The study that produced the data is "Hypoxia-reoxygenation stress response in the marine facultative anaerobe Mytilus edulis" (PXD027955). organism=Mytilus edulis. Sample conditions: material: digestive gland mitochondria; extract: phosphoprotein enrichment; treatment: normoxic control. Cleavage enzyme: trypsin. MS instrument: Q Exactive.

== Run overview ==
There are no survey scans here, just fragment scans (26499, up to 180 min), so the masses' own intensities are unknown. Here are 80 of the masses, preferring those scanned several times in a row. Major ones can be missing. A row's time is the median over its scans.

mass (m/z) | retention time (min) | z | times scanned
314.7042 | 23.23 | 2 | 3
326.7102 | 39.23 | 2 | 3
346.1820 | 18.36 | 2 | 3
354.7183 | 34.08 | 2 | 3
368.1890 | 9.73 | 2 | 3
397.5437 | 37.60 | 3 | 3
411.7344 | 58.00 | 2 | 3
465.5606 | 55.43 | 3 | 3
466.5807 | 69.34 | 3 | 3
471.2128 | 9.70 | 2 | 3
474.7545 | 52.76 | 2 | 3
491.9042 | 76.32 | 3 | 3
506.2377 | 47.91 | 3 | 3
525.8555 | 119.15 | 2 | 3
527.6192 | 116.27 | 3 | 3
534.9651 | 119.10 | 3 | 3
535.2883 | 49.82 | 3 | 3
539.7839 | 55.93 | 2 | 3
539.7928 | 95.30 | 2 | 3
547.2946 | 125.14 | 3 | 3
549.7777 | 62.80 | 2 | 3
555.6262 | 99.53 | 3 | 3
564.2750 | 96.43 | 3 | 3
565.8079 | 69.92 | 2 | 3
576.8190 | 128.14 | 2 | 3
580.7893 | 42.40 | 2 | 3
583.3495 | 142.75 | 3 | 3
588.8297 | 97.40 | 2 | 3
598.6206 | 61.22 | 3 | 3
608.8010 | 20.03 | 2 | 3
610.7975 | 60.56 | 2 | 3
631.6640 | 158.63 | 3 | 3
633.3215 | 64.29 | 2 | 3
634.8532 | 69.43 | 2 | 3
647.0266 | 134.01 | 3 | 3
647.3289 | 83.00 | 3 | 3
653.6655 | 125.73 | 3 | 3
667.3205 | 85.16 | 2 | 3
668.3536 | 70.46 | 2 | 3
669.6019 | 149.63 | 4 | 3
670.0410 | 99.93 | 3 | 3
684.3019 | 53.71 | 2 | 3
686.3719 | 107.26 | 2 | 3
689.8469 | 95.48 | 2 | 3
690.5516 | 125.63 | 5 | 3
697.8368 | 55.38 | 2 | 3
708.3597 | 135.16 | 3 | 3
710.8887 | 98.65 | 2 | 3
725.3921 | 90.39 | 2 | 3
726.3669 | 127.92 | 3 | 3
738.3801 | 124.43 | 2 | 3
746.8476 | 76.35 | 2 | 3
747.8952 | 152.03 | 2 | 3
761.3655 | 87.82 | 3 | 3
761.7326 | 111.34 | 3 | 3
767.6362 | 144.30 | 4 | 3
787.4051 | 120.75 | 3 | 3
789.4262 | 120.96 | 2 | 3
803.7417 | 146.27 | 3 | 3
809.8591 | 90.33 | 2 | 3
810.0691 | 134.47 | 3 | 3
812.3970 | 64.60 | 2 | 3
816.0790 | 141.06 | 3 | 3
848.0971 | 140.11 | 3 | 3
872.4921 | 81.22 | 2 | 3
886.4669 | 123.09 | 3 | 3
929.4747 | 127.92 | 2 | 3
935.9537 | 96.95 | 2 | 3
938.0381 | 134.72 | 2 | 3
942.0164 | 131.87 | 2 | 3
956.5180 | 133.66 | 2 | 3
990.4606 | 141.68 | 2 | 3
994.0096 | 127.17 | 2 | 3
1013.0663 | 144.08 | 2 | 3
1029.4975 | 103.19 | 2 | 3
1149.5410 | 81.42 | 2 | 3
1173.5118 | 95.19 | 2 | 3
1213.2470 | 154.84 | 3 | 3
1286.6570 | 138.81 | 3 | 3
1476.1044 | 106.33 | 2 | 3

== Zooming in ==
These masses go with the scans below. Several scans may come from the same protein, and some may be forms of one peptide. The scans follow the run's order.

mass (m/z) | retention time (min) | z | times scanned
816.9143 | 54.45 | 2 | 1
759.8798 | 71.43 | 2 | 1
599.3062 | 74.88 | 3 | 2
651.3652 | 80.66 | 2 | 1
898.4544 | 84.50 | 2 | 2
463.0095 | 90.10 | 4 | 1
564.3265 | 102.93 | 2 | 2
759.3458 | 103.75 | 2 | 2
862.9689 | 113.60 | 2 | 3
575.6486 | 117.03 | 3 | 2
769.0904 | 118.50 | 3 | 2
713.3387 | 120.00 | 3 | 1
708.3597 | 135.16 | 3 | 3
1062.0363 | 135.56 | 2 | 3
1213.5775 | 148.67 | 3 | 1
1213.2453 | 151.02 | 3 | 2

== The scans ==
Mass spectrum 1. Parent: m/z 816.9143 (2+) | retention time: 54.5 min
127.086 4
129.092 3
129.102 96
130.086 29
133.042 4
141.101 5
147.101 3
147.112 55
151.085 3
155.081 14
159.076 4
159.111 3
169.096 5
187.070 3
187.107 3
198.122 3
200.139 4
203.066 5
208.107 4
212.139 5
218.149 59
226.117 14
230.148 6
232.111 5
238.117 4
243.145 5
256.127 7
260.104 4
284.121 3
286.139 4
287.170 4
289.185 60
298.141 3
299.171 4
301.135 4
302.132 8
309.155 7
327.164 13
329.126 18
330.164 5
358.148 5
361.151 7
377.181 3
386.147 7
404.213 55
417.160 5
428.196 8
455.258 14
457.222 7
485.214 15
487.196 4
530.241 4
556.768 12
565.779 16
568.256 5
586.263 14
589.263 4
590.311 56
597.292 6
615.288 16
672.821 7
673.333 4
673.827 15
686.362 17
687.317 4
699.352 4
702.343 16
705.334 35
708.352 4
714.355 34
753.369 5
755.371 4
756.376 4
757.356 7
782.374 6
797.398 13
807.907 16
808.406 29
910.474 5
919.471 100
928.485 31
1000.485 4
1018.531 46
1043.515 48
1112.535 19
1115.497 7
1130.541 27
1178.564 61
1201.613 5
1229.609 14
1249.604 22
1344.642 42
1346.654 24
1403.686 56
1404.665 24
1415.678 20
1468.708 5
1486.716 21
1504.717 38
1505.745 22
Putative peptide: KTGPAC[+57.0215]VTLDSVDAAK
Estimated confidence: 99%
Fragment ions: 147.112 [y1], 218.149 [y2], 289.185 [y3], 404.213 [y4], 590.311 [y6], 705.334 [y7], 919.471 [y9], 1018.531 [y10], 1178.564 [y11], 1249.604 [y12], 1346.654 [y13], 673.827 [y13^2], 1403.686 [y14], 702.343 [y14^2], 1504.717 [y15], 230.148 [b2], 287.170 [b3], 455.258 [b5], 615.288 [b6], 714.355 [b7], 928.485 [b9], 1043.515 [b10], 1130.541 [b11], 565.779 [b11^2], 1229.609 [b12], 1344.642 [b13], 672.821 [b13^2], 1415.678 [b14], 708.352 [b14^2], 1486.716 [b15], 129.102 [y1-H2O], 130.086 [y1-NH3], 200.139 [y2-H2O], 687.317 [y7-H2O], 212.139 [b2-H2O], 797.398 [b8-H2O], 910.474 [b9-H2O], 1112.535 [b11-H2O], 556.768 [b11-H2O^2], 1468.708 [b15-H2O], 686.362 [a7], 1201.613 [a12], 807.907 [precursor-H2O^2], 808.406 [precursor-NH3^2], 127.086 [internal GP-CO], 141.101 [internal PA-CO], 155.081 [internal GP], 159.076 [internal TG], 159.111 [internal SV-CO], 169.096 [internal PA], 187.070 [internal DA], 187.107 [internal SV], 203.066 [internal DS], 226.117 [internal GPA], 232.111 [internal C[+57.0215]V-CO], 238.117 [internal TGP-H2O], 256.127 [internal TGP], 260.104 [internal C[+57.0215]V], 284.121 [internal DSV-H2O], 286.139 [internal VDA], 302.132 [internal DSV], 327.164 [internal TGPA], 329.126 [internal PAC[+57.0215]], 330.164 [internal TLD], 361.151 [internal C[+57.0215]VT], 386.147 [internal GPAC[+57.0215]], 417.160 [internal DSVD], 428.196 [internal PAC[+57.0215]V], 133.042 [imm C(cam)]

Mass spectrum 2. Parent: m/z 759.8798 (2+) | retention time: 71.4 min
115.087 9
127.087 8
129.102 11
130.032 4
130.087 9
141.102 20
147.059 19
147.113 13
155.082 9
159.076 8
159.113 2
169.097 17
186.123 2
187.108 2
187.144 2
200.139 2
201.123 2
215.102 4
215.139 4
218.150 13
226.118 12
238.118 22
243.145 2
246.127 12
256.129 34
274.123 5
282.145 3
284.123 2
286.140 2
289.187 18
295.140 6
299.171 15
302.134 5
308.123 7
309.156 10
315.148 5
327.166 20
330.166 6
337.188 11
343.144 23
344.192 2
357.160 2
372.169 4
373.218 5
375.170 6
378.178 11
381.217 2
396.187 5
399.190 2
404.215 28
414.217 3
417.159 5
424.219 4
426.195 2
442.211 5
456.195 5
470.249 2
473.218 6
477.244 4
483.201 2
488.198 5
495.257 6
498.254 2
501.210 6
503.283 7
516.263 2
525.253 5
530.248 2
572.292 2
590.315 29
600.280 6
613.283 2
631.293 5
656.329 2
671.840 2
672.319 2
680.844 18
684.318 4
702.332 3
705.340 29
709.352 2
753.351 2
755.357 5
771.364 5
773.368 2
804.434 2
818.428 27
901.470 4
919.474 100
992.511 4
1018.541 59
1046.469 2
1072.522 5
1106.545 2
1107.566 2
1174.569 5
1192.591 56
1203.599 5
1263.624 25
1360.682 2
Compared with scan 1, this peptide measures about 114.07 Da lighter. Shared peaks include scan 1's y1, y2, y3, y4, y6, y7, y9 and y10. Moved by the same mass: scan 1's b6 to 501.210 (b5 here), b7 to 600.280 (b6 here).
Putative peptide: TGPAC[+71.0371]VTLDSVDAAK
Estimated confidence: 90%
Fragment ions: 147.113 [y1], 218.150 [y2], 289.187 [y3], 404.215 [y4], 503.283 [y5], 590.315 [y6], 705.340 [y7], 818.428 [y8], 919.474 [y9], 1018.541 [y10], 1192.591 [y11], 1263.624 [y12], 1360.682 [y13], 680.844 [y13^2], 709.352 [y14^2], 159.076 [b2], 256.129 [b3], 327.166 [b4], 501.210 [b5], 600.280 [b6], 129.102 [y1-H2O], 130.087 [y1-NH3], 200.139 [y2-H2O], 201.123 [y2-NH3], 901.470 [y9-H2O], 1174.569 [y11-H2O], 671.840 [y13-H2O^2], 238.118 [b3-H2O], 309.156 [b4-H2O], 483.201 [b5-H2O], 299.171 [a4], 473.218 [a5], 127.087 [internal GP-CO], 141.102 [internal PA-CO], 155.082 [internal GP], 159.113 [internal SV-CO], 169.097 [internal PA], 187.108 [internal SV], 187.144 [internal TL-CO], 215.102 [internal VD], 215.139 [internal TL], 226.118 [internal GPA], 246.127 [internal C[+71.0371]V-CO], 274.123 [internal C[+71.0371]V], 284.123 [internal DSV-H2O], 286.140 [internal VDA], 302.134 [internal DSV], 330.166 [internal TLD], 343.144 [internal PAC[+71.0371]], 357.160 [internal C[+71.0371]VT-H2O], 375.170 [internal C[+71.0371]VT], 417.159 [internal DSVD], 442.211 [internal PAC[+71.0371]V]

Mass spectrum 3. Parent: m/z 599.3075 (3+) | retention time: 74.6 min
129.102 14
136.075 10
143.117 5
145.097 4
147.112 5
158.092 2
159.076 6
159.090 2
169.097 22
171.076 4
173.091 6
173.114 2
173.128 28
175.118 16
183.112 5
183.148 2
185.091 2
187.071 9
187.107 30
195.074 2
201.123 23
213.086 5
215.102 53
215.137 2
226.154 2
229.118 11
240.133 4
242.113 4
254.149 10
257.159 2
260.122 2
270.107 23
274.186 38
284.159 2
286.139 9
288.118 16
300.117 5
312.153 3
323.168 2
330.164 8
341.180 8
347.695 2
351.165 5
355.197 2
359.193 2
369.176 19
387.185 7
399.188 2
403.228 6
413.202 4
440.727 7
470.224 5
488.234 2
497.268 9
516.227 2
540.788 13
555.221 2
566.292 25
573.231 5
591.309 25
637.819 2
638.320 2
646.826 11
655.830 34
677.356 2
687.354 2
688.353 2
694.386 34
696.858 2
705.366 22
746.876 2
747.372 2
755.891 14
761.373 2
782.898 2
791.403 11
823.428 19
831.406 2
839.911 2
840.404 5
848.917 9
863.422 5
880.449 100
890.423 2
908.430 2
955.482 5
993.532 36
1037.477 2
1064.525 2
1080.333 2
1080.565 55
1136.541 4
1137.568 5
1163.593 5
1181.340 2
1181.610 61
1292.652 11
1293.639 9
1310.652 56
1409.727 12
Putative peptide: VDATVETSLGEKYEVR
Estimated confidence: 99%
Fragment ions: 175.118 [y1], 274.186 [y2], 403.228 [y3], 566.292 [y4], 694.386 [y5], 347.695 [y5^2], 823.428 [y6], 880.449 [y7], 440.727 [y7^2], 993.532 [y8], 497.268 [y8^2], 1080.565 [y9], 540.788 [y9^2], 1181.610 [y10], 591.309 [y10^2], 1310.652 [y11], 655.830 [y11^2], 1409.727 [y12], 705.366 [y12^2], 755.891 [y13^2], 791.403 [y14^2], 848.917 [y15^2], 215.102 [b2], 286.139 [b3], 387.185 [b4], 158.092 [y1-NH3], 257.159 [y2-NH3], 677.356 [y5-NH3], 863.422 [y7-NH3], 1163.593 [y10-H2O], 1292.652 [y11-H2O], 646.826 [y11-H2O^2], 746.876 [y13-H2O^2], 747.372 [y13-NH3^2], 782.898 [y14-NH3^2], 839.911 [y15-H2O^2], 840.404 [y15-NH3^2], 369.176 [b4-H2O], 187.107 [a2], 359.193 [a4], 145.097 [internal AT-CO], 159.076 [internal DA-CO], 173.091 [internal AT], 173.128 [internal TV-CO], 183.112 [internal TV-H2O], 187.071 [internal DA], 201.123 [internal TV], 229.118 [internal VE], 270.107 [internal DAT-H2O], 288.118 [internal DAT], 312.153 [internal TVE-H2O], 330.164 [internal TVE], 136.075 [imm Y]

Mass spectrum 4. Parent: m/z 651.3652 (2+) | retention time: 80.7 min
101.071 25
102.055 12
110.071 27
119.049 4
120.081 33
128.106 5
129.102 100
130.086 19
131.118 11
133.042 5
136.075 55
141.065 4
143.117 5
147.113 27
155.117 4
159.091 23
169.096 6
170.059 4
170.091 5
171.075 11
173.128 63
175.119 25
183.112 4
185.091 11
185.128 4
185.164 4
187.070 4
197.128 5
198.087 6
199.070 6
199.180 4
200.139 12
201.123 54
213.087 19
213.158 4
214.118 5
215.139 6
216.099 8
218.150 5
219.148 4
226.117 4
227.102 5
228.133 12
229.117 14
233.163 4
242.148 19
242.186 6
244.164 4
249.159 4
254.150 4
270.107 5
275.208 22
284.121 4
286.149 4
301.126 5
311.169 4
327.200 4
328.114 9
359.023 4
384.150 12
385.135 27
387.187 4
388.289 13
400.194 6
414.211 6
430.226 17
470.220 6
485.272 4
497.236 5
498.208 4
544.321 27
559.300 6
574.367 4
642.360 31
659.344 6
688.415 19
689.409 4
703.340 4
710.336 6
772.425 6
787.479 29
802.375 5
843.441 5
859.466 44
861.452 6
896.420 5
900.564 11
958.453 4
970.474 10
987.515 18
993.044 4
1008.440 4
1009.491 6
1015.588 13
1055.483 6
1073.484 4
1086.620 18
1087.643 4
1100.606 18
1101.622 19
Putative peptide: QSADIVNWLKK
Estimated confidence: 99%
Fragment ions: 147.113 [y1], 275.208 [y2], 388.289 [y3], 574.367 [y4], 688.415 [y5], 787.479 [y6], 900.564 [y7], 1015.588 [y8], 1086.620 [y9], 216.099 [b2], 129.102 [y1-H2O], 130.086 [y1-NH3], 198.087 [b2-H2O], 199.070 [b2-NH3], 270.107 [b3-NH3], 384.150 [b4-H2O], 385.135 [b4-NH3], 497.236 [b5-H2O], 710.336 [b7-H2O], 896.420 [b8-H2O], 1009.491 [b9-H2O], 101.071 [a1], 642.360 [precursor-H2O^2], 327.200 [internal IVN], 387.187 [internal SADI], 400.194 [internal VNW], 414.211 [internal NWL], 159.091 [imm W]

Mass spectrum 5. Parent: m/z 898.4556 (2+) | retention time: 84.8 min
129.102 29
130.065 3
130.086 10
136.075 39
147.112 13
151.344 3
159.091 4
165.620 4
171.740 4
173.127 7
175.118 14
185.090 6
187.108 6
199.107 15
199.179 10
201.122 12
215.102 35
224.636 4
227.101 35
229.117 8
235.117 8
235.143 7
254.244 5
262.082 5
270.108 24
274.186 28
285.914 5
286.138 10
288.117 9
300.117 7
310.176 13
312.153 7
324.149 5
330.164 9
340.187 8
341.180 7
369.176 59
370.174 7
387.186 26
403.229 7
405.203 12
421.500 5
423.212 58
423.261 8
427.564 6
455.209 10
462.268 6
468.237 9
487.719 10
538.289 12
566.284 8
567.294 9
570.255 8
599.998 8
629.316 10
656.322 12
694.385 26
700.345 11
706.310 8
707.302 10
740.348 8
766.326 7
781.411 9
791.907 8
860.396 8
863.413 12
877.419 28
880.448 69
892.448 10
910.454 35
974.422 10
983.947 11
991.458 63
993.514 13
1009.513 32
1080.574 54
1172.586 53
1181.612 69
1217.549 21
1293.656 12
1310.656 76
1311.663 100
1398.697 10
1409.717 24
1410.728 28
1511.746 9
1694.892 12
Same neutral mass as scan 3, at another charge, but 10 min later. Recurring here: scan 3's y1, y2, y3, y5, y7, y10, y11 and y12.
Putative peptide: VDATVETSLGEKYEVR
Estimated confidence: 99%
Fragment ions: 175.118 [y1], 274.186 [y2], 403.229 [y3], 694.385 [y5], 880.448 [y7], 1181.612 [y10], 1310.656 [y11], 1409.717 [y12], 215.102 [b2], 286.138 [b3], 387.186 [b4], 369.176 [b4-H2O], 187.108 [a2], 270.108 [internal DAT-H2O], 288.117 [internal DAT], 312.153 [internal TVE-H2O], 330.164 [internal TVE], 136.075 [imm Y], 1311.663 [y11 13C], 1410.728 [y12 13C]

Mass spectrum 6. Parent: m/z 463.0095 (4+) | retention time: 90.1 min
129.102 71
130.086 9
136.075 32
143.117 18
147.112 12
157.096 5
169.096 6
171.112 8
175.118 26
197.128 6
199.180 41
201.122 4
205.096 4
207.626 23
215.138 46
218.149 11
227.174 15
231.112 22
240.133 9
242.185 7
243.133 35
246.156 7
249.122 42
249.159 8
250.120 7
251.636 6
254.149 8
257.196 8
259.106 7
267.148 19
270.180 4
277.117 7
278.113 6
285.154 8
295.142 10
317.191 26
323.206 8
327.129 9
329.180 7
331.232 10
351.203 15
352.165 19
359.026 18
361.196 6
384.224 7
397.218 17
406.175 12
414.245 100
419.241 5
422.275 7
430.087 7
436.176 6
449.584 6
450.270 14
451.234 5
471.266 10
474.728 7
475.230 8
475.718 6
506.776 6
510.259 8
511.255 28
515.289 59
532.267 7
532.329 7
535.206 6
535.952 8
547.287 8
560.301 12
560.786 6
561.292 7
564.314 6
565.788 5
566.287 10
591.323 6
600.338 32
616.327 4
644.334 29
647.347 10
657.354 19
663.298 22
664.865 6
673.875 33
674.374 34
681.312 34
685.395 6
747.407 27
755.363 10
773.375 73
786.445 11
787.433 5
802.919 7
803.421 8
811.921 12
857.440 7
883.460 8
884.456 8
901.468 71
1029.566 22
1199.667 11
Putative peptide: ILEFFGLKKEETPAAR
Estimated confidence: 99%
Fragment ions: 175.118 [y1], 246.156 [y2], 317.191 [y3], 414.245 [y4], 207.626 [y4^2], 515.289 [y5], 644.334 [y6], 773.375 [y7], 901.468 [y8], 451.234 [y8^2], 1029.566 [y9], 1199.667 [y11], 600.338 [y11^2], 673.875 [y12^2], 449.584 [y12^3], 747.407 [y13^2], 811.921 [y14^2], 227.174 [b2], 397.218 [y4-NH3], 755.363 [y7-H2O], 883.460 [y8-H2O], 506.776 [y9-NH3^2], 664.865 [y12-H2O^2], 802.919 [y14-H2O^2], 803.421 [y14-NH3^2], 199.180 [a2], 143.117 [internal GL-CO], 169.096 [internal PA], 171.112 [internal GL], 205.096 [internal FG], 215.138 [internal LE-CO], 240.133 [internal PAA], 242.185 [internal LK], 243.133 [internal LE], 249.122 [internal EF-CO], 257.196 [internal KK], 259.106 [internal EF-H2O], 267.148 [internal FF-CO], 277.117 [internal EF], 295.142 [internal FF], 352.165 [internal FFG], 674.374 [y12^2 13C], 884.456 [y8-H2O 13C]

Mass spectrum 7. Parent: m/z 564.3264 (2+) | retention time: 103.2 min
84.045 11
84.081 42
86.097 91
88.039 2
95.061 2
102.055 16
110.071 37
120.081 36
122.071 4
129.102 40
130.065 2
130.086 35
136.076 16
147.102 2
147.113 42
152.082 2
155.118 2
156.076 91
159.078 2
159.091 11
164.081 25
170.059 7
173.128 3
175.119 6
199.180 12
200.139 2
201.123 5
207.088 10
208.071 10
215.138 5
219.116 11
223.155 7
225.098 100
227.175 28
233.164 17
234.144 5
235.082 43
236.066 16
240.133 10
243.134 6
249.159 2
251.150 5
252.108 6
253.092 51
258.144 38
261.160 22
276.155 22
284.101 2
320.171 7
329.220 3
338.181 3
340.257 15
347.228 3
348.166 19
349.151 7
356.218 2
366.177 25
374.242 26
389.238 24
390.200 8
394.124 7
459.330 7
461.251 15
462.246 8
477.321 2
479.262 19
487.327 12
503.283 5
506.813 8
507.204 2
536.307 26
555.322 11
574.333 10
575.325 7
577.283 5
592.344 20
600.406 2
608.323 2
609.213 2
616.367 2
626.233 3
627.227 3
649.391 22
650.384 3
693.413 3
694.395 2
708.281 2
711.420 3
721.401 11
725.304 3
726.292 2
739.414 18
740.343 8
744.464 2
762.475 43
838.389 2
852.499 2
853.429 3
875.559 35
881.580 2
Putative peptide: N[+0.9840]HILLFLEK
Estimated confidence: 99%
Fragment ions: 147.113 [y1], 276.155 [y2], 389.238 [y3], 536.307 [y4], 649.391 [y5], 762.475 [y6], 875.559 [y7], 506.813 [y8^2], 253.092 [b2], 366.177 [b3], 479.262 [b4], 240.133 [b4^2], 592.344 [b5], 739.414 [b6], 852.499 [b7], 129.102 [y1-H2O], 130.086 [y1-NH3], 258.144 [y2-H2O], 744.464 [y6-H2O], 235.082 [b2-H2O], 236.066 [b2-NH3], 348.166 [b3-H2O], 349.151 [b3-NH3], 461.251 [b4-H2O], 574.333 [b5-H2O], 721.401 [b6-H2O], 88.039 [a1], 225.098 [a2], 338.181 [a3], 711.420 [a6], 555.322 [precursor-H2O^2], 199.180 [internal IL-CO], 215.138 [internal LE-CO], 223.155 [internal HI-CO], 227.175 [internal IL], 233.164 [internal LF-CO], 243.134 [internal LE], 251.150 [internal HI], 261.160 [internal LF], 340.257 [internal ILL], 374.242 [internal LLF], 390.200 [internal FLE], 477.321 [internal HILL], 487.327 [internal ILLF], 503.283 [internal LFLE], 84.045 [imm E-H2O], 84.081 [imm K-NH3], 86.097 [imm L/I], 102.055 [imm E], 110.071 [imm H], 120.081 [imm F]

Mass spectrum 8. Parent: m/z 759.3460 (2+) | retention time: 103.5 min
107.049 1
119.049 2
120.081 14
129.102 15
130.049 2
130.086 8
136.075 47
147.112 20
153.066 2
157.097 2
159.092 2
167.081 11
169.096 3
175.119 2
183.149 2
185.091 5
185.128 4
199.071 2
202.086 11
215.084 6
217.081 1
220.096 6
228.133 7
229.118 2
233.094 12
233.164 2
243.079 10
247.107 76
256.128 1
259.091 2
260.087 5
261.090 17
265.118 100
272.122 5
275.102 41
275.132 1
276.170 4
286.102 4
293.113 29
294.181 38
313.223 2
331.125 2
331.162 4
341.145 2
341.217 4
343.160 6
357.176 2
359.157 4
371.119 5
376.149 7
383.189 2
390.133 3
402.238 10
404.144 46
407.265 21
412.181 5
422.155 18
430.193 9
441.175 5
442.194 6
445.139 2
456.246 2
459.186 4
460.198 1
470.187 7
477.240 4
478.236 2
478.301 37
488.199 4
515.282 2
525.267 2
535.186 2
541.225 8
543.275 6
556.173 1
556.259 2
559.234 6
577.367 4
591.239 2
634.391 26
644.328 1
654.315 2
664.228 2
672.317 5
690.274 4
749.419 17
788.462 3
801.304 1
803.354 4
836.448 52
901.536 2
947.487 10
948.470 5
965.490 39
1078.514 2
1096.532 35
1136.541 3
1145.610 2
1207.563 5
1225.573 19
Putative peptide: EYEMESDGVALFK
Estimated confidence: 99%
Fragment ions: 147.112 [y1], 294.181 [y2], 407.265 [y3], 478.301 [y4], 577.367 [y5], 634.391 [y6], 749.419 [y7], 836.448 [y8], 965.490 [y9], 1096.532 [y10], 1225.573 [y11], 293.113 [b2], 422.155 [b3], 129.102 [y1-H2O], 130.086 [y1-NH3], 276.170 [y2-H2O], 947.487 [y9-H2O], 948.470 [y9-NH3], 1078.514 [y10-H2O], 1207.563 [y11-H2O], 275.102 [b2-H2O], 404.144 [b3-H2O], 535.186 [b4-H2O], 664.228 [b5-H2O], 265.118 [a2], 157.097 [internal GV], 185.128 [internal AL], 199.071 [internal ES-H2O], 217.081 [internal ES], 228.133 [internal GVA], 233.094 [internal EM-CO], 243.079 [internal EM-H2O], 260.087 [internal SDG], 261.090 [internal EM], 272.122 [internal DGV], 341.217 [internal GVAL], 343.160 [internal DGVA], 359.157 [internal SDGV], 390.133 [internal EME], 120.081 [imm F], 136.075 [imm Y]

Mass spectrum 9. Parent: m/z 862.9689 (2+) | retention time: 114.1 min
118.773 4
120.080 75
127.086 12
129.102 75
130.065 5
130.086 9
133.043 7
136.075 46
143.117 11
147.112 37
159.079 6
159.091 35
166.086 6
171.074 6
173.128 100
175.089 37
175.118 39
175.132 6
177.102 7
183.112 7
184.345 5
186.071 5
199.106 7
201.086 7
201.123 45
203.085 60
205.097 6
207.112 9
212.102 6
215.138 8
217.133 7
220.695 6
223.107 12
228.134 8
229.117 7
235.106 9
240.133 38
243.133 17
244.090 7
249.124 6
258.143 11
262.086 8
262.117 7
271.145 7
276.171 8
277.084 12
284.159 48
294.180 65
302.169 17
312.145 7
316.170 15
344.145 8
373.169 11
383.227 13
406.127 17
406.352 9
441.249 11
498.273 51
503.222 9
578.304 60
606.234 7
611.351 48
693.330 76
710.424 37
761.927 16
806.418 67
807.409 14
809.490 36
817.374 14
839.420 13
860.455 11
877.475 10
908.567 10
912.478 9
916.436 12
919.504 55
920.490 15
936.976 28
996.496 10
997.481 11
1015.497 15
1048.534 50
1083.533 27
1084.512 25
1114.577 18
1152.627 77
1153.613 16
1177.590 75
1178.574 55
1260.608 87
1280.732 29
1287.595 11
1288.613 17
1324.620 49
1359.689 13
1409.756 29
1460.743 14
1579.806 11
Putative peptide: AMIEKDEVVVIGFFK
Estimated confidence: 99%
Fragment ions: 147.112 [y1], 294.180 [y2], 441.249 [y3], 498.273 [y4], 611.351 [y5], 710.424 [y6], 809.490 [y7], 908.567 [y8], 1152.627 [y10], 1280.732 [y11], 1409.756 [y12], 761.927 [y13^2], 203.085 [b2], 316.170 [b3], 817.374 [b7], 916.436 [b8], 1015.497 [b9], 1114.577 [b10], 129.102 [y1-H2O], 130.086 [y1-NH3], 276.171 [y2-H2O], 175.089 [a2], 344.145 [internal DEV], 373.169 [internal EKD], 120.080 [imm F]

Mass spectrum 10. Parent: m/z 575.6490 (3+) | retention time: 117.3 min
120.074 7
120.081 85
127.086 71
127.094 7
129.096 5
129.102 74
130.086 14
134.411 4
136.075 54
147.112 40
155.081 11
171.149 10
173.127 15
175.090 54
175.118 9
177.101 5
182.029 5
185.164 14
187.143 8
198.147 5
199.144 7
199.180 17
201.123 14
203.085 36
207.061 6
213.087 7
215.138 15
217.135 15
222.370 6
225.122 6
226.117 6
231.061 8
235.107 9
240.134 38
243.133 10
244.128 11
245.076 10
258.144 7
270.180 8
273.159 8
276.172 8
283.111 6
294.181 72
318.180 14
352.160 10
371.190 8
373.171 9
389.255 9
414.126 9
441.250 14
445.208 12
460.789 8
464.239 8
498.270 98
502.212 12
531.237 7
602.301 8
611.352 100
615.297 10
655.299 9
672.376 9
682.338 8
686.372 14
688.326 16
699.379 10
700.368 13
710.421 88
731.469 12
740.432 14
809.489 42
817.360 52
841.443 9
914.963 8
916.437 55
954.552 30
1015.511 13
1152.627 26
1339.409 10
The same neutral mass as scan 9, in a different charge state, but 3 min later. The peaks in common include scan 9's y1, y2, y3, y4, y5, y6, y7 and y10.
Putative peptide: AMIEKDEVVVIGFFK
Estimated confidence: 99%
Fragment ions: 147.112 [y1], 294.181 [y2], 441.250 [y3], 498.270 [y4], 611.352 [y5], 710.421 [y6], 809.489 [y7], 1152.627 [y10], 203.085 [b2], 445.208 [b4], 688.326 [b6], 916.437 [b8], 1015.511 [b9], 129.102 [y1-H2O], 130.086 [y1-NH3], 276.172 [y2-H2O], 175.090 [a2], 171.149 [internal VV-CO], 199.144 [internal VV], 215.138 [internal IE-CO], 225.122 [internal IE-H2O], 240.134 [internal EK-H2O], 243.133 [internal IE], 244.128 [internal KD], 245.076 [internal DE], 258.144 [internal EK], 270.180 [internal VIG], 318.180 [internal IGF], 373.171 [internal EKD], 502.212 [internal EKDE], 120.081 [imm F]

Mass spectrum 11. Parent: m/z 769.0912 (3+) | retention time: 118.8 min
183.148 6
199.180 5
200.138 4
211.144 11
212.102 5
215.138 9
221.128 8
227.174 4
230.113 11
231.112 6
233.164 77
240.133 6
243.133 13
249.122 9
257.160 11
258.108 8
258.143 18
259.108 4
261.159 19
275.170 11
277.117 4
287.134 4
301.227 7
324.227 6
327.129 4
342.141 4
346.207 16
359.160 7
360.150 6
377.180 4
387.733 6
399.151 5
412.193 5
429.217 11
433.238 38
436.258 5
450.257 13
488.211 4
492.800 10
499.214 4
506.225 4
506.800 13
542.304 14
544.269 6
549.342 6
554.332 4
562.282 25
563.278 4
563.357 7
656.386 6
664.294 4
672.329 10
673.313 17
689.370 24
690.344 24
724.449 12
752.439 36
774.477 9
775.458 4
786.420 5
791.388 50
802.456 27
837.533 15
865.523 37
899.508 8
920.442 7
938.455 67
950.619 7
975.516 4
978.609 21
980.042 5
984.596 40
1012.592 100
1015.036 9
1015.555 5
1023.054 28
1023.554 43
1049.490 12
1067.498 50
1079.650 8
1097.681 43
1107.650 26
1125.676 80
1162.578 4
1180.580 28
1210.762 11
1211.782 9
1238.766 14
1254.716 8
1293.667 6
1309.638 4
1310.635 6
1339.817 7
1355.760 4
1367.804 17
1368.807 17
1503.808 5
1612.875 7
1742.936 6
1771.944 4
Putative peptide: FISANRLPLIIEFTQESAQK
Estimated confidence: 99%
Fragment ions: 275.170 [y2], 346.207 [y3], 433.238 [y4], 562.282 [y5], 690.344 [y6], 791.388 [y7], 938.455 [y8], 1067.498 [y9], 1180.580 [y10], 1293.667 [y11], 1503.808 [y13], 1023.054 [y18^2], 261.159 [b2], 689.370 [b6], 802.456 [b7], 899.508 [b8], 450.257 [b8^2], 1012.592 [b9], 506.800 [b9^2], 1125.676 [b10], 1238.766 [b11], 1367.804 [b12], 257.160 [y2-H2O], 258.143 [y2-NH3], 544.269 [y5-H2O], 672.329 [y6-H2O], 673.313 [y6-NH3], 920.442 [y8-H2O], 1049.490 [y9-H2O], 1162.578 [y10-H2O], 554.332 [b10-H2O^2], 233.164 [a2], 984.596 [a9], 1097.681 [a10], 1210.762 [a11], 183.148 [internal LP-CO], 199.180 [internal LI-CO], 211.144 [internal LP], 212.102 [internal TQ-H2O], 215.138 [internal IE-CO], 221.128 [internal FT-CO], 227.174 [internal LI], 230.113 [internal TQ], 231.112 [internal FT-H2O], 243.133 [internal IE], 249.122 [internal FT], 258.108 [internal QE], 259.108 [internal EF-H2O], 277.117 [internal EF], 287.134 [internal SAQ], 324.227 [internal LPL], 377.180 [internal FTQ], 429.217 [internal SANR], 506.225 [internal EFTQ], 1023.554 [y18^2 13C], 1368.807 [b12 13C]

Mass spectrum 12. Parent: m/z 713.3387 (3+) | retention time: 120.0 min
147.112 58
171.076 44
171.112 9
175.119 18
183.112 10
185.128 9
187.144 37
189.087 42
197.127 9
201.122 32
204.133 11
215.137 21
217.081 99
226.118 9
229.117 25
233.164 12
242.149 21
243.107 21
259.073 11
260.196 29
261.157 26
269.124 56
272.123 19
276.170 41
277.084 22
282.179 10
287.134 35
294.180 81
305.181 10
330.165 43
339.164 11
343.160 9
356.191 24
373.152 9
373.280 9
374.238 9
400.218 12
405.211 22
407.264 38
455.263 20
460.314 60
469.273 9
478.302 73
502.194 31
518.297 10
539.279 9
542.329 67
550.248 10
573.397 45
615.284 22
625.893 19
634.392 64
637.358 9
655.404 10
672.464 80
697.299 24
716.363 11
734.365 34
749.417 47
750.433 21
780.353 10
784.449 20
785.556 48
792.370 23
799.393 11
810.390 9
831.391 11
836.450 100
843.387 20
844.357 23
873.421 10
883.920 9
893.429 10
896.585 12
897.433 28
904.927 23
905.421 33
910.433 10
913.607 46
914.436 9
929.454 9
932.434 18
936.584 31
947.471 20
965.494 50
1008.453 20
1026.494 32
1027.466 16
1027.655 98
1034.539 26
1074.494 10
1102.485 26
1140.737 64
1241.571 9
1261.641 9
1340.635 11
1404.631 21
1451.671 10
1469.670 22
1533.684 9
Relative to scan 8, this peptide measures about 620.32 Da heavier. Recurring here: scan 8's y1, y2, y3, y4, y6, y7, y8 and y9.
Putative peptide: TDIFKEYEM[+15.9949]ESDGVALFK
Estimated confidence: 99%
Fragment ions: 147.112 [y1], 294.180 [y2], 407.264 [y3], 204.133 [y3^2], 478.302 [y4], 634.392 [y6], 749.417 [y7], 836.450 [y8], 965.494 [y9], 1241.571 [y11], 1404.631 [y12], 1533.684 [y13], 831.391 [y14^2], 904.927 [y15^2], 217.081 [b2], 330.165 [b3], 734.365 [b6], 897.433 [b7], 276.170 [y2-H2O], 1340.635 [y12-CH4SO], 1469.670 [y13-CH4SO], 799.393 [y14-CH4SO^2], 716.363 [b6-H2O], 189.087 [a2], 272.123 [internal DGV], 343.160 [internal DGVA], 405.211 [internal FKE], 518.297 [internal IFKE], 550.248 [internal KEYE], 905.421 [y15^2 13C]

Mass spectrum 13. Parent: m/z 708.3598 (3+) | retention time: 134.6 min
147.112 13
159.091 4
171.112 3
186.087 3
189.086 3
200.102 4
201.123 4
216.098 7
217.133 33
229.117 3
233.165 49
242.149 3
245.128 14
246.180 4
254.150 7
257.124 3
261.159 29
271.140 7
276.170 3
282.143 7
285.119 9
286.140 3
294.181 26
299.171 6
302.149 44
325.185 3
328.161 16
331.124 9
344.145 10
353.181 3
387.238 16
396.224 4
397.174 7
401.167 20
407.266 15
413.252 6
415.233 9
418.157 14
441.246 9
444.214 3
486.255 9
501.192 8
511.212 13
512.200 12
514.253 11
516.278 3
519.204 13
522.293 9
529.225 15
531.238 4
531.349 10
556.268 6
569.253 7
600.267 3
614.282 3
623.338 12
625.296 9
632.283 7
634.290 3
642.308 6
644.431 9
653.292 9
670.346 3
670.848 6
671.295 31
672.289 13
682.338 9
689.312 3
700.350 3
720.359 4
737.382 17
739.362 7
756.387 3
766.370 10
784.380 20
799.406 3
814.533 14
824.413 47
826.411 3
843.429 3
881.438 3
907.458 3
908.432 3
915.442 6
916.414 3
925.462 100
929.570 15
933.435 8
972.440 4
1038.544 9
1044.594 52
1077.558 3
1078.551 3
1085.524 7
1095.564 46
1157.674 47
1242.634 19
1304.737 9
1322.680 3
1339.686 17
Putative peptide: AAQGIDDIPFGITSNTDIFK
Estimated confidence: 99%
Fragment ions: 147.112 [y1], 294.181 [y2], 407.266 [y3], 522.293 [y4], 623.338 [y5], 737.382 [y6], 824.413 [y7], 925.462 [y8], 1038.544 [y9], 1095.564 [y10], 1242.634 [y11], 1339.686 [y12], 670.346 [y12^2], 271.140 [b3], 328.161 [b4], 441.246 [b5], 556.268 [b6], 671.295 [b7], 784.380 [b8], 881.438 [b9], 1085.524 [b11], 276.170 [y2-H2O], 720.359 [y6-NH3], 907.458 [y8-H2O], 908.432 [y8-NH3], 1077.558 [y10-H2O], 653.292 [b7-H2O], 766.370 [b8-H2O], 413.252 [a5], 756.387 [a8], 171.112 [internal GI], 186.087 [internal QG], 189.086 [internal TS], 200.102 [internal AQ], 201.123 [internal ID-CO], 216.098 [internal NT], 217.133 [internal PF-CO], 229.117 [internal ID], 233.165 [internal IF-CO], 245.128 [internal PF], 257.124 [internal AQG], 261.159 [internal IF], 286.140 [internal GID], 299.171 [internal QGI], 302.149 [internal PFG], 331.124 [internal NTD], 344.145 [internal IDD], 401.167 [internal GIDD], 415.233 [internal IPFG], 418.157 [internal SNTD], 516.278 [internal PFGIT]

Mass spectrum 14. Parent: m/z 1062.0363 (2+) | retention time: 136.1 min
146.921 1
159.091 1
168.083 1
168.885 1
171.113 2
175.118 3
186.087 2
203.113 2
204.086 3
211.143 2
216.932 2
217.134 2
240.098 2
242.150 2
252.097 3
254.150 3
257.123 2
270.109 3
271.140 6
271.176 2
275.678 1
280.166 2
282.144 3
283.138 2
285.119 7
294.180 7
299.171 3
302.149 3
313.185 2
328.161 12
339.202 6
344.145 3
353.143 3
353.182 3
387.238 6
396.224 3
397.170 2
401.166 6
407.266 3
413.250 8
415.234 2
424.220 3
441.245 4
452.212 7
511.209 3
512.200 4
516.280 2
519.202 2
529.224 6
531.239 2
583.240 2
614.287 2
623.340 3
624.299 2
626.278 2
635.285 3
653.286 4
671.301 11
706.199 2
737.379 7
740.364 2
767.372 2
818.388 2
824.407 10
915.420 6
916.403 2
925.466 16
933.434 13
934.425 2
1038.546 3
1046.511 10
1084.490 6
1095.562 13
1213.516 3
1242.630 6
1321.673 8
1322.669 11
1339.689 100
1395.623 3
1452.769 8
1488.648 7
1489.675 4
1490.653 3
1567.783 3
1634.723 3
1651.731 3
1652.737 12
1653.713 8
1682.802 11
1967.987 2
Same neutral mass as scan 13, in a different charge state. The peaks in common include that scan's y5, y6, y7, y8, y9, y10, y11 and y12.
Putative peptide: AAQGIDDIPFGITSNTDIFK
Estimated confidence: 99%
Fragment ions: 294.180 [y2], 407.266 [y3], 623.340 [y5], 737.379 [y6], 824.407 [y7], 925.466 [y8], 1038.546 [y9], 1095.562 [y10], 1242.630 [y11], 1339.689 [y12], 1452.769 [y13], 1567.783 [y14], 1682.802 [y15], 271.140 [b3], 328.161 [b4], 441.245 [b5], 671.301 [b7], 1321.673 [y12-H2O], 1322.669 [y12-NH3], 424.220 [b5-NH3], 653.286 [b7-H2O], 413.250 [a5], 171.113 [internal GI], 186.087 [internal QG], 211.143 [internal IP], 257.123 [internal AQG], 299.171 [internal QGI], 302.149 [internal PFG], 344.145 [internal IDD], 401.166 [internal GIDD], 415.234 [internal IPFG], 516.280 [internal PFGIT]

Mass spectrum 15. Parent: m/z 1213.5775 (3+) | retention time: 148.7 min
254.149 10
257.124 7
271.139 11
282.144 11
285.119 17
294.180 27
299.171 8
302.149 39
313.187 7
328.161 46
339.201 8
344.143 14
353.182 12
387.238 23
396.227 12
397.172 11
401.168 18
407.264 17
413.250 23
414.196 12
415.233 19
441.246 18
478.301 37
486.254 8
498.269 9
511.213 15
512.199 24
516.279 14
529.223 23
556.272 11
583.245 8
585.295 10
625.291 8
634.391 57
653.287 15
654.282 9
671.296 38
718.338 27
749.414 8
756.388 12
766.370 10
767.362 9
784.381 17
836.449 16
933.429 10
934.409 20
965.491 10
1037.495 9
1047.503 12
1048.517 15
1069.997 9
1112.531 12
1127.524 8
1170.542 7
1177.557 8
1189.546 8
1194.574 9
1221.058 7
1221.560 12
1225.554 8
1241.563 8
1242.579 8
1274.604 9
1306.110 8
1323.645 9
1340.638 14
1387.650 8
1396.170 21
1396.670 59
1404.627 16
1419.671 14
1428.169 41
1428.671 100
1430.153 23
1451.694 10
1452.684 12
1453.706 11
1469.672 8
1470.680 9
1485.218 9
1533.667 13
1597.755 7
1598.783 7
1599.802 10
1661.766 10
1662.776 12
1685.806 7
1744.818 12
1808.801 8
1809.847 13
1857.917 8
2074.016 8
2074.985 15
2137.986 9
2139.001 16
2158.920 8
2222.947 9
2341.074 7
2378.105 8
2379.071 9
Compared with scan 12, the neutral mass is about 1500.72 Da heavier. The peaks in common include that scan's y4, y6, y7, y8, y9, y11, y12 and y13.
Putative peptide: AAQGIDDIPFGITSN[+0.9840]TDIFKEYEM[+15.9949]ESDGVALFK
Estimated confidence: 65%
Fragment ions: 294.180 [y2], 407.264 [y3], 478.301 [y4], 634.391 [y6], 749.414 [y7], 836.449 [y8], 965.491 [y9], 1112.531 [y10], 1241.563 [y11], 1404.627 [y12], 1533.667 [y13], 1661.766 [y14], 2137.986 [y18], 1170.542 [y20^2], 1221.058 [y21^2], 1306.110 [y23^2], 1428.169 [y25^2], 271.139 [b3], 328.161 [b4], 441.246 [b5], 556.272 [b6], 671.296 [b7], 784.381 [b8], 1340.638 [y12-CH4SO], 1469.672 [y13-CH4SO], 1857.917 [y16-CH4SO], 1396.170 [y25-CH4SO^2], 1419.671 [y25-NH3^2], 653.287 [b7-H2O], 654.282 [b7-NH3], 766.370 [b8-H2O], 767.362 [b8-NH3], 413.250 [a5], 756.388 [a8], 257.124 [internal AQG], 299.171 [internal QGI], 302.149 [internal PFG], 344.143 [internal IDD], 401.168 [internal GIDD], 414.196 [internal QGID], 415.233 [internal IPFG], 516.279 [internal PFGIT], 1221.560 [y21^2 13C], 1396.670 [y25-CH4SO^2 13C], 1428.671 [y25^2 13C], 1470.680 [y13-CH4SO 13C], 1662.776 [y14 13C], 2139.001 [y18 13C]

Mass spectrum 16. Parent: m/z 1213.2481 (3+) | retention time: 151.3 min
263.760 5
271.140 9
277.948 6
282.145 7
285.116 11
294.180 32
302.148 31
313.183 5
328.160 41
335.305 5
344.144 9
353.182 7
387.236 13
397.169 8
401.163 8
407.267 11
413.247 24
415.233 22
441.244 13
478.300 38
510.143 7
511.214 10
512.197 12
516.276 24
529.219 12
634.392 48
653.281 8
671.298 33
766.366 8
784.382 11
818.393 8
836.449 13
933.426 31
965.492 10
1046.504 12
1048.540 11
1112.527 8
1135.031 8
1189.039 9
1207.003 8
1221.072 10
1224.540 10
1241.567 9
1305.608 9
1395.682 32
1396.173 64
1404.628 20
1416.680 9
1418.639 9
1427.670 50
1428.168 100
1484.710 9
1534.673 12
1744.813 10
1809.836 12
Relative to scan 12, the neutral mass is about 1499.73 Da heavier. Recurring here: that scan's y2, y3, y4, y6, y8, y9, y11 and y12.
Putative peptide: AAQGIDDIPFGITSNTDIFKEYEM[+15.9949]ESDGVALFK
Estimated confidence: 90%
Fragment ions: 294.180 [y2], 407.267 [y3], 478.300 [y4], 634.392 [y6], 836.449 [y8], 965.492 [y9], 1112.527 [y10], 1241.567 [y11], 1404.628 [y12], 1305.608 [y23^2], 1427.670 [y25^2], 271.140 [b3], 328.160 [b4], 441.244 [b5], 671.298 [b7], 784.382 [b8], 1224.540 [y11-NH3], 1395.682 [y25-CH4SO^2], 653.281 [b7-H2O], 766.366 [b8-H2O], 413.247 [a5], 302.148 [internal PFG], 344.144 [internal IDD], 401.163 [internal GIDD], 415.233 [internal IPFG], 516.276 [internal PFGIT], 1396.173 [y25-CH4SO^2 13C], 1428.168 [y25^2 13C]

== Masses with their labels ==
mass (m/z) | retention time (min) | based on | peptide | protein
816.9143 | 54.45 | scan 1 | KTGPAC[+57.0215]VTLDSVDAAK | Protein disulfide-isomerase (A0A8S3TYR7)
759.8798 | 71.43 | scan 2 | TGPAC[+71.0371]VTLDSVDAAK | Protein disulfide-isomerase (A0A8S3TYR7)
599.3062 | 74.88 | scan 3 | VDATVETSLGEKYEVR | Protein disulfide-isomerase (A0A8S3TYR7)
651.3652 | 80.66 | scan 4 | QSADIVNWLKK | Protein disulfide-isomerase (A0A8S3TYR7)
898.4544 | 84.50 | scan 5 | VDATVETSLGEKYEVR | Protein disulfide-isomerase (A0A8S3TYR7)
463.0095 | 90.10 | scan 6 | ILEFFGLKKEETPAAR | Protein disulfide-isomerase (A0A8S3TYR7)
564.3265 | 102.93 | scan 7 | N[+0.9840]HILLFLEK | Protein disulfide-isomerase (A0A8S3TYR7)
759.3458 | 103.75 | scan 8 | EYEMESDGVALFK | Protein disulfide-isomerase (A0A8S3TYR7)
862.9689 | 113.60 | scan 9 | AMIEKDEVVVIGFFK | Protein disulfide-isomerase (A0A8S3TYR7)
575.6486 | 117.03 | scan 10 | AMIEKDEVVVIGFFK | Protein disulfide-isomerase (A0A8S3TYR7)
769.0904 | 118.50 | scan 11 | FISANRLPLIIEFTQESAQK | Protein disulfide-isomerase (A0A8S3TYR7)
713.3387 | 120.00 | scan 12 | TDIFKEYEM[+15.9949]ESDGVALFK | Protein disulfide-isomerase (A0A8S3TYR7)
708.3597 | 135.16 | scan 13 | AAQGIDDIPFGITSNTDIFK | Protein disulfide-isomerase (A0A8S3TYR7)
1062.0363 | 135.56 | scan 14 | AAQGIDDIPFGITSNTDIFK | Protein disulfide-isomerase (A0A8S3TYR7)
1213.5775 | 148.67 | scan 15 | AAQGIDDIPFGITSN[+0.9840]TDIFKEYEM[+15.9949]ESDGVALFK (uncertain) | Protein disulfide-isomerase (A0A8S3TYR7), if the peptide is right
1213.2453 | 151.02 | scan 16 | AAQGIDDIPFGITSNTDIFKEYEM[+15.9949]ESDGVALFK | Protein disulfide-isomerase (A0A8S3TYR7)

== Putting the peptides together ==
- Scans 1, 2, 3, 4, 5, 6, 7, 8, 9, 10, 11, 12, 13, 14 and 16: 12 peptides of Protein disulfide-isomerase (MEDL_49254, A0A8S3TYR7). These scans cover residues 81-96, 117-158, 171-203, 224-243, 251-259 and 297-312 of its 497 residues. Scan 15 may belong here too.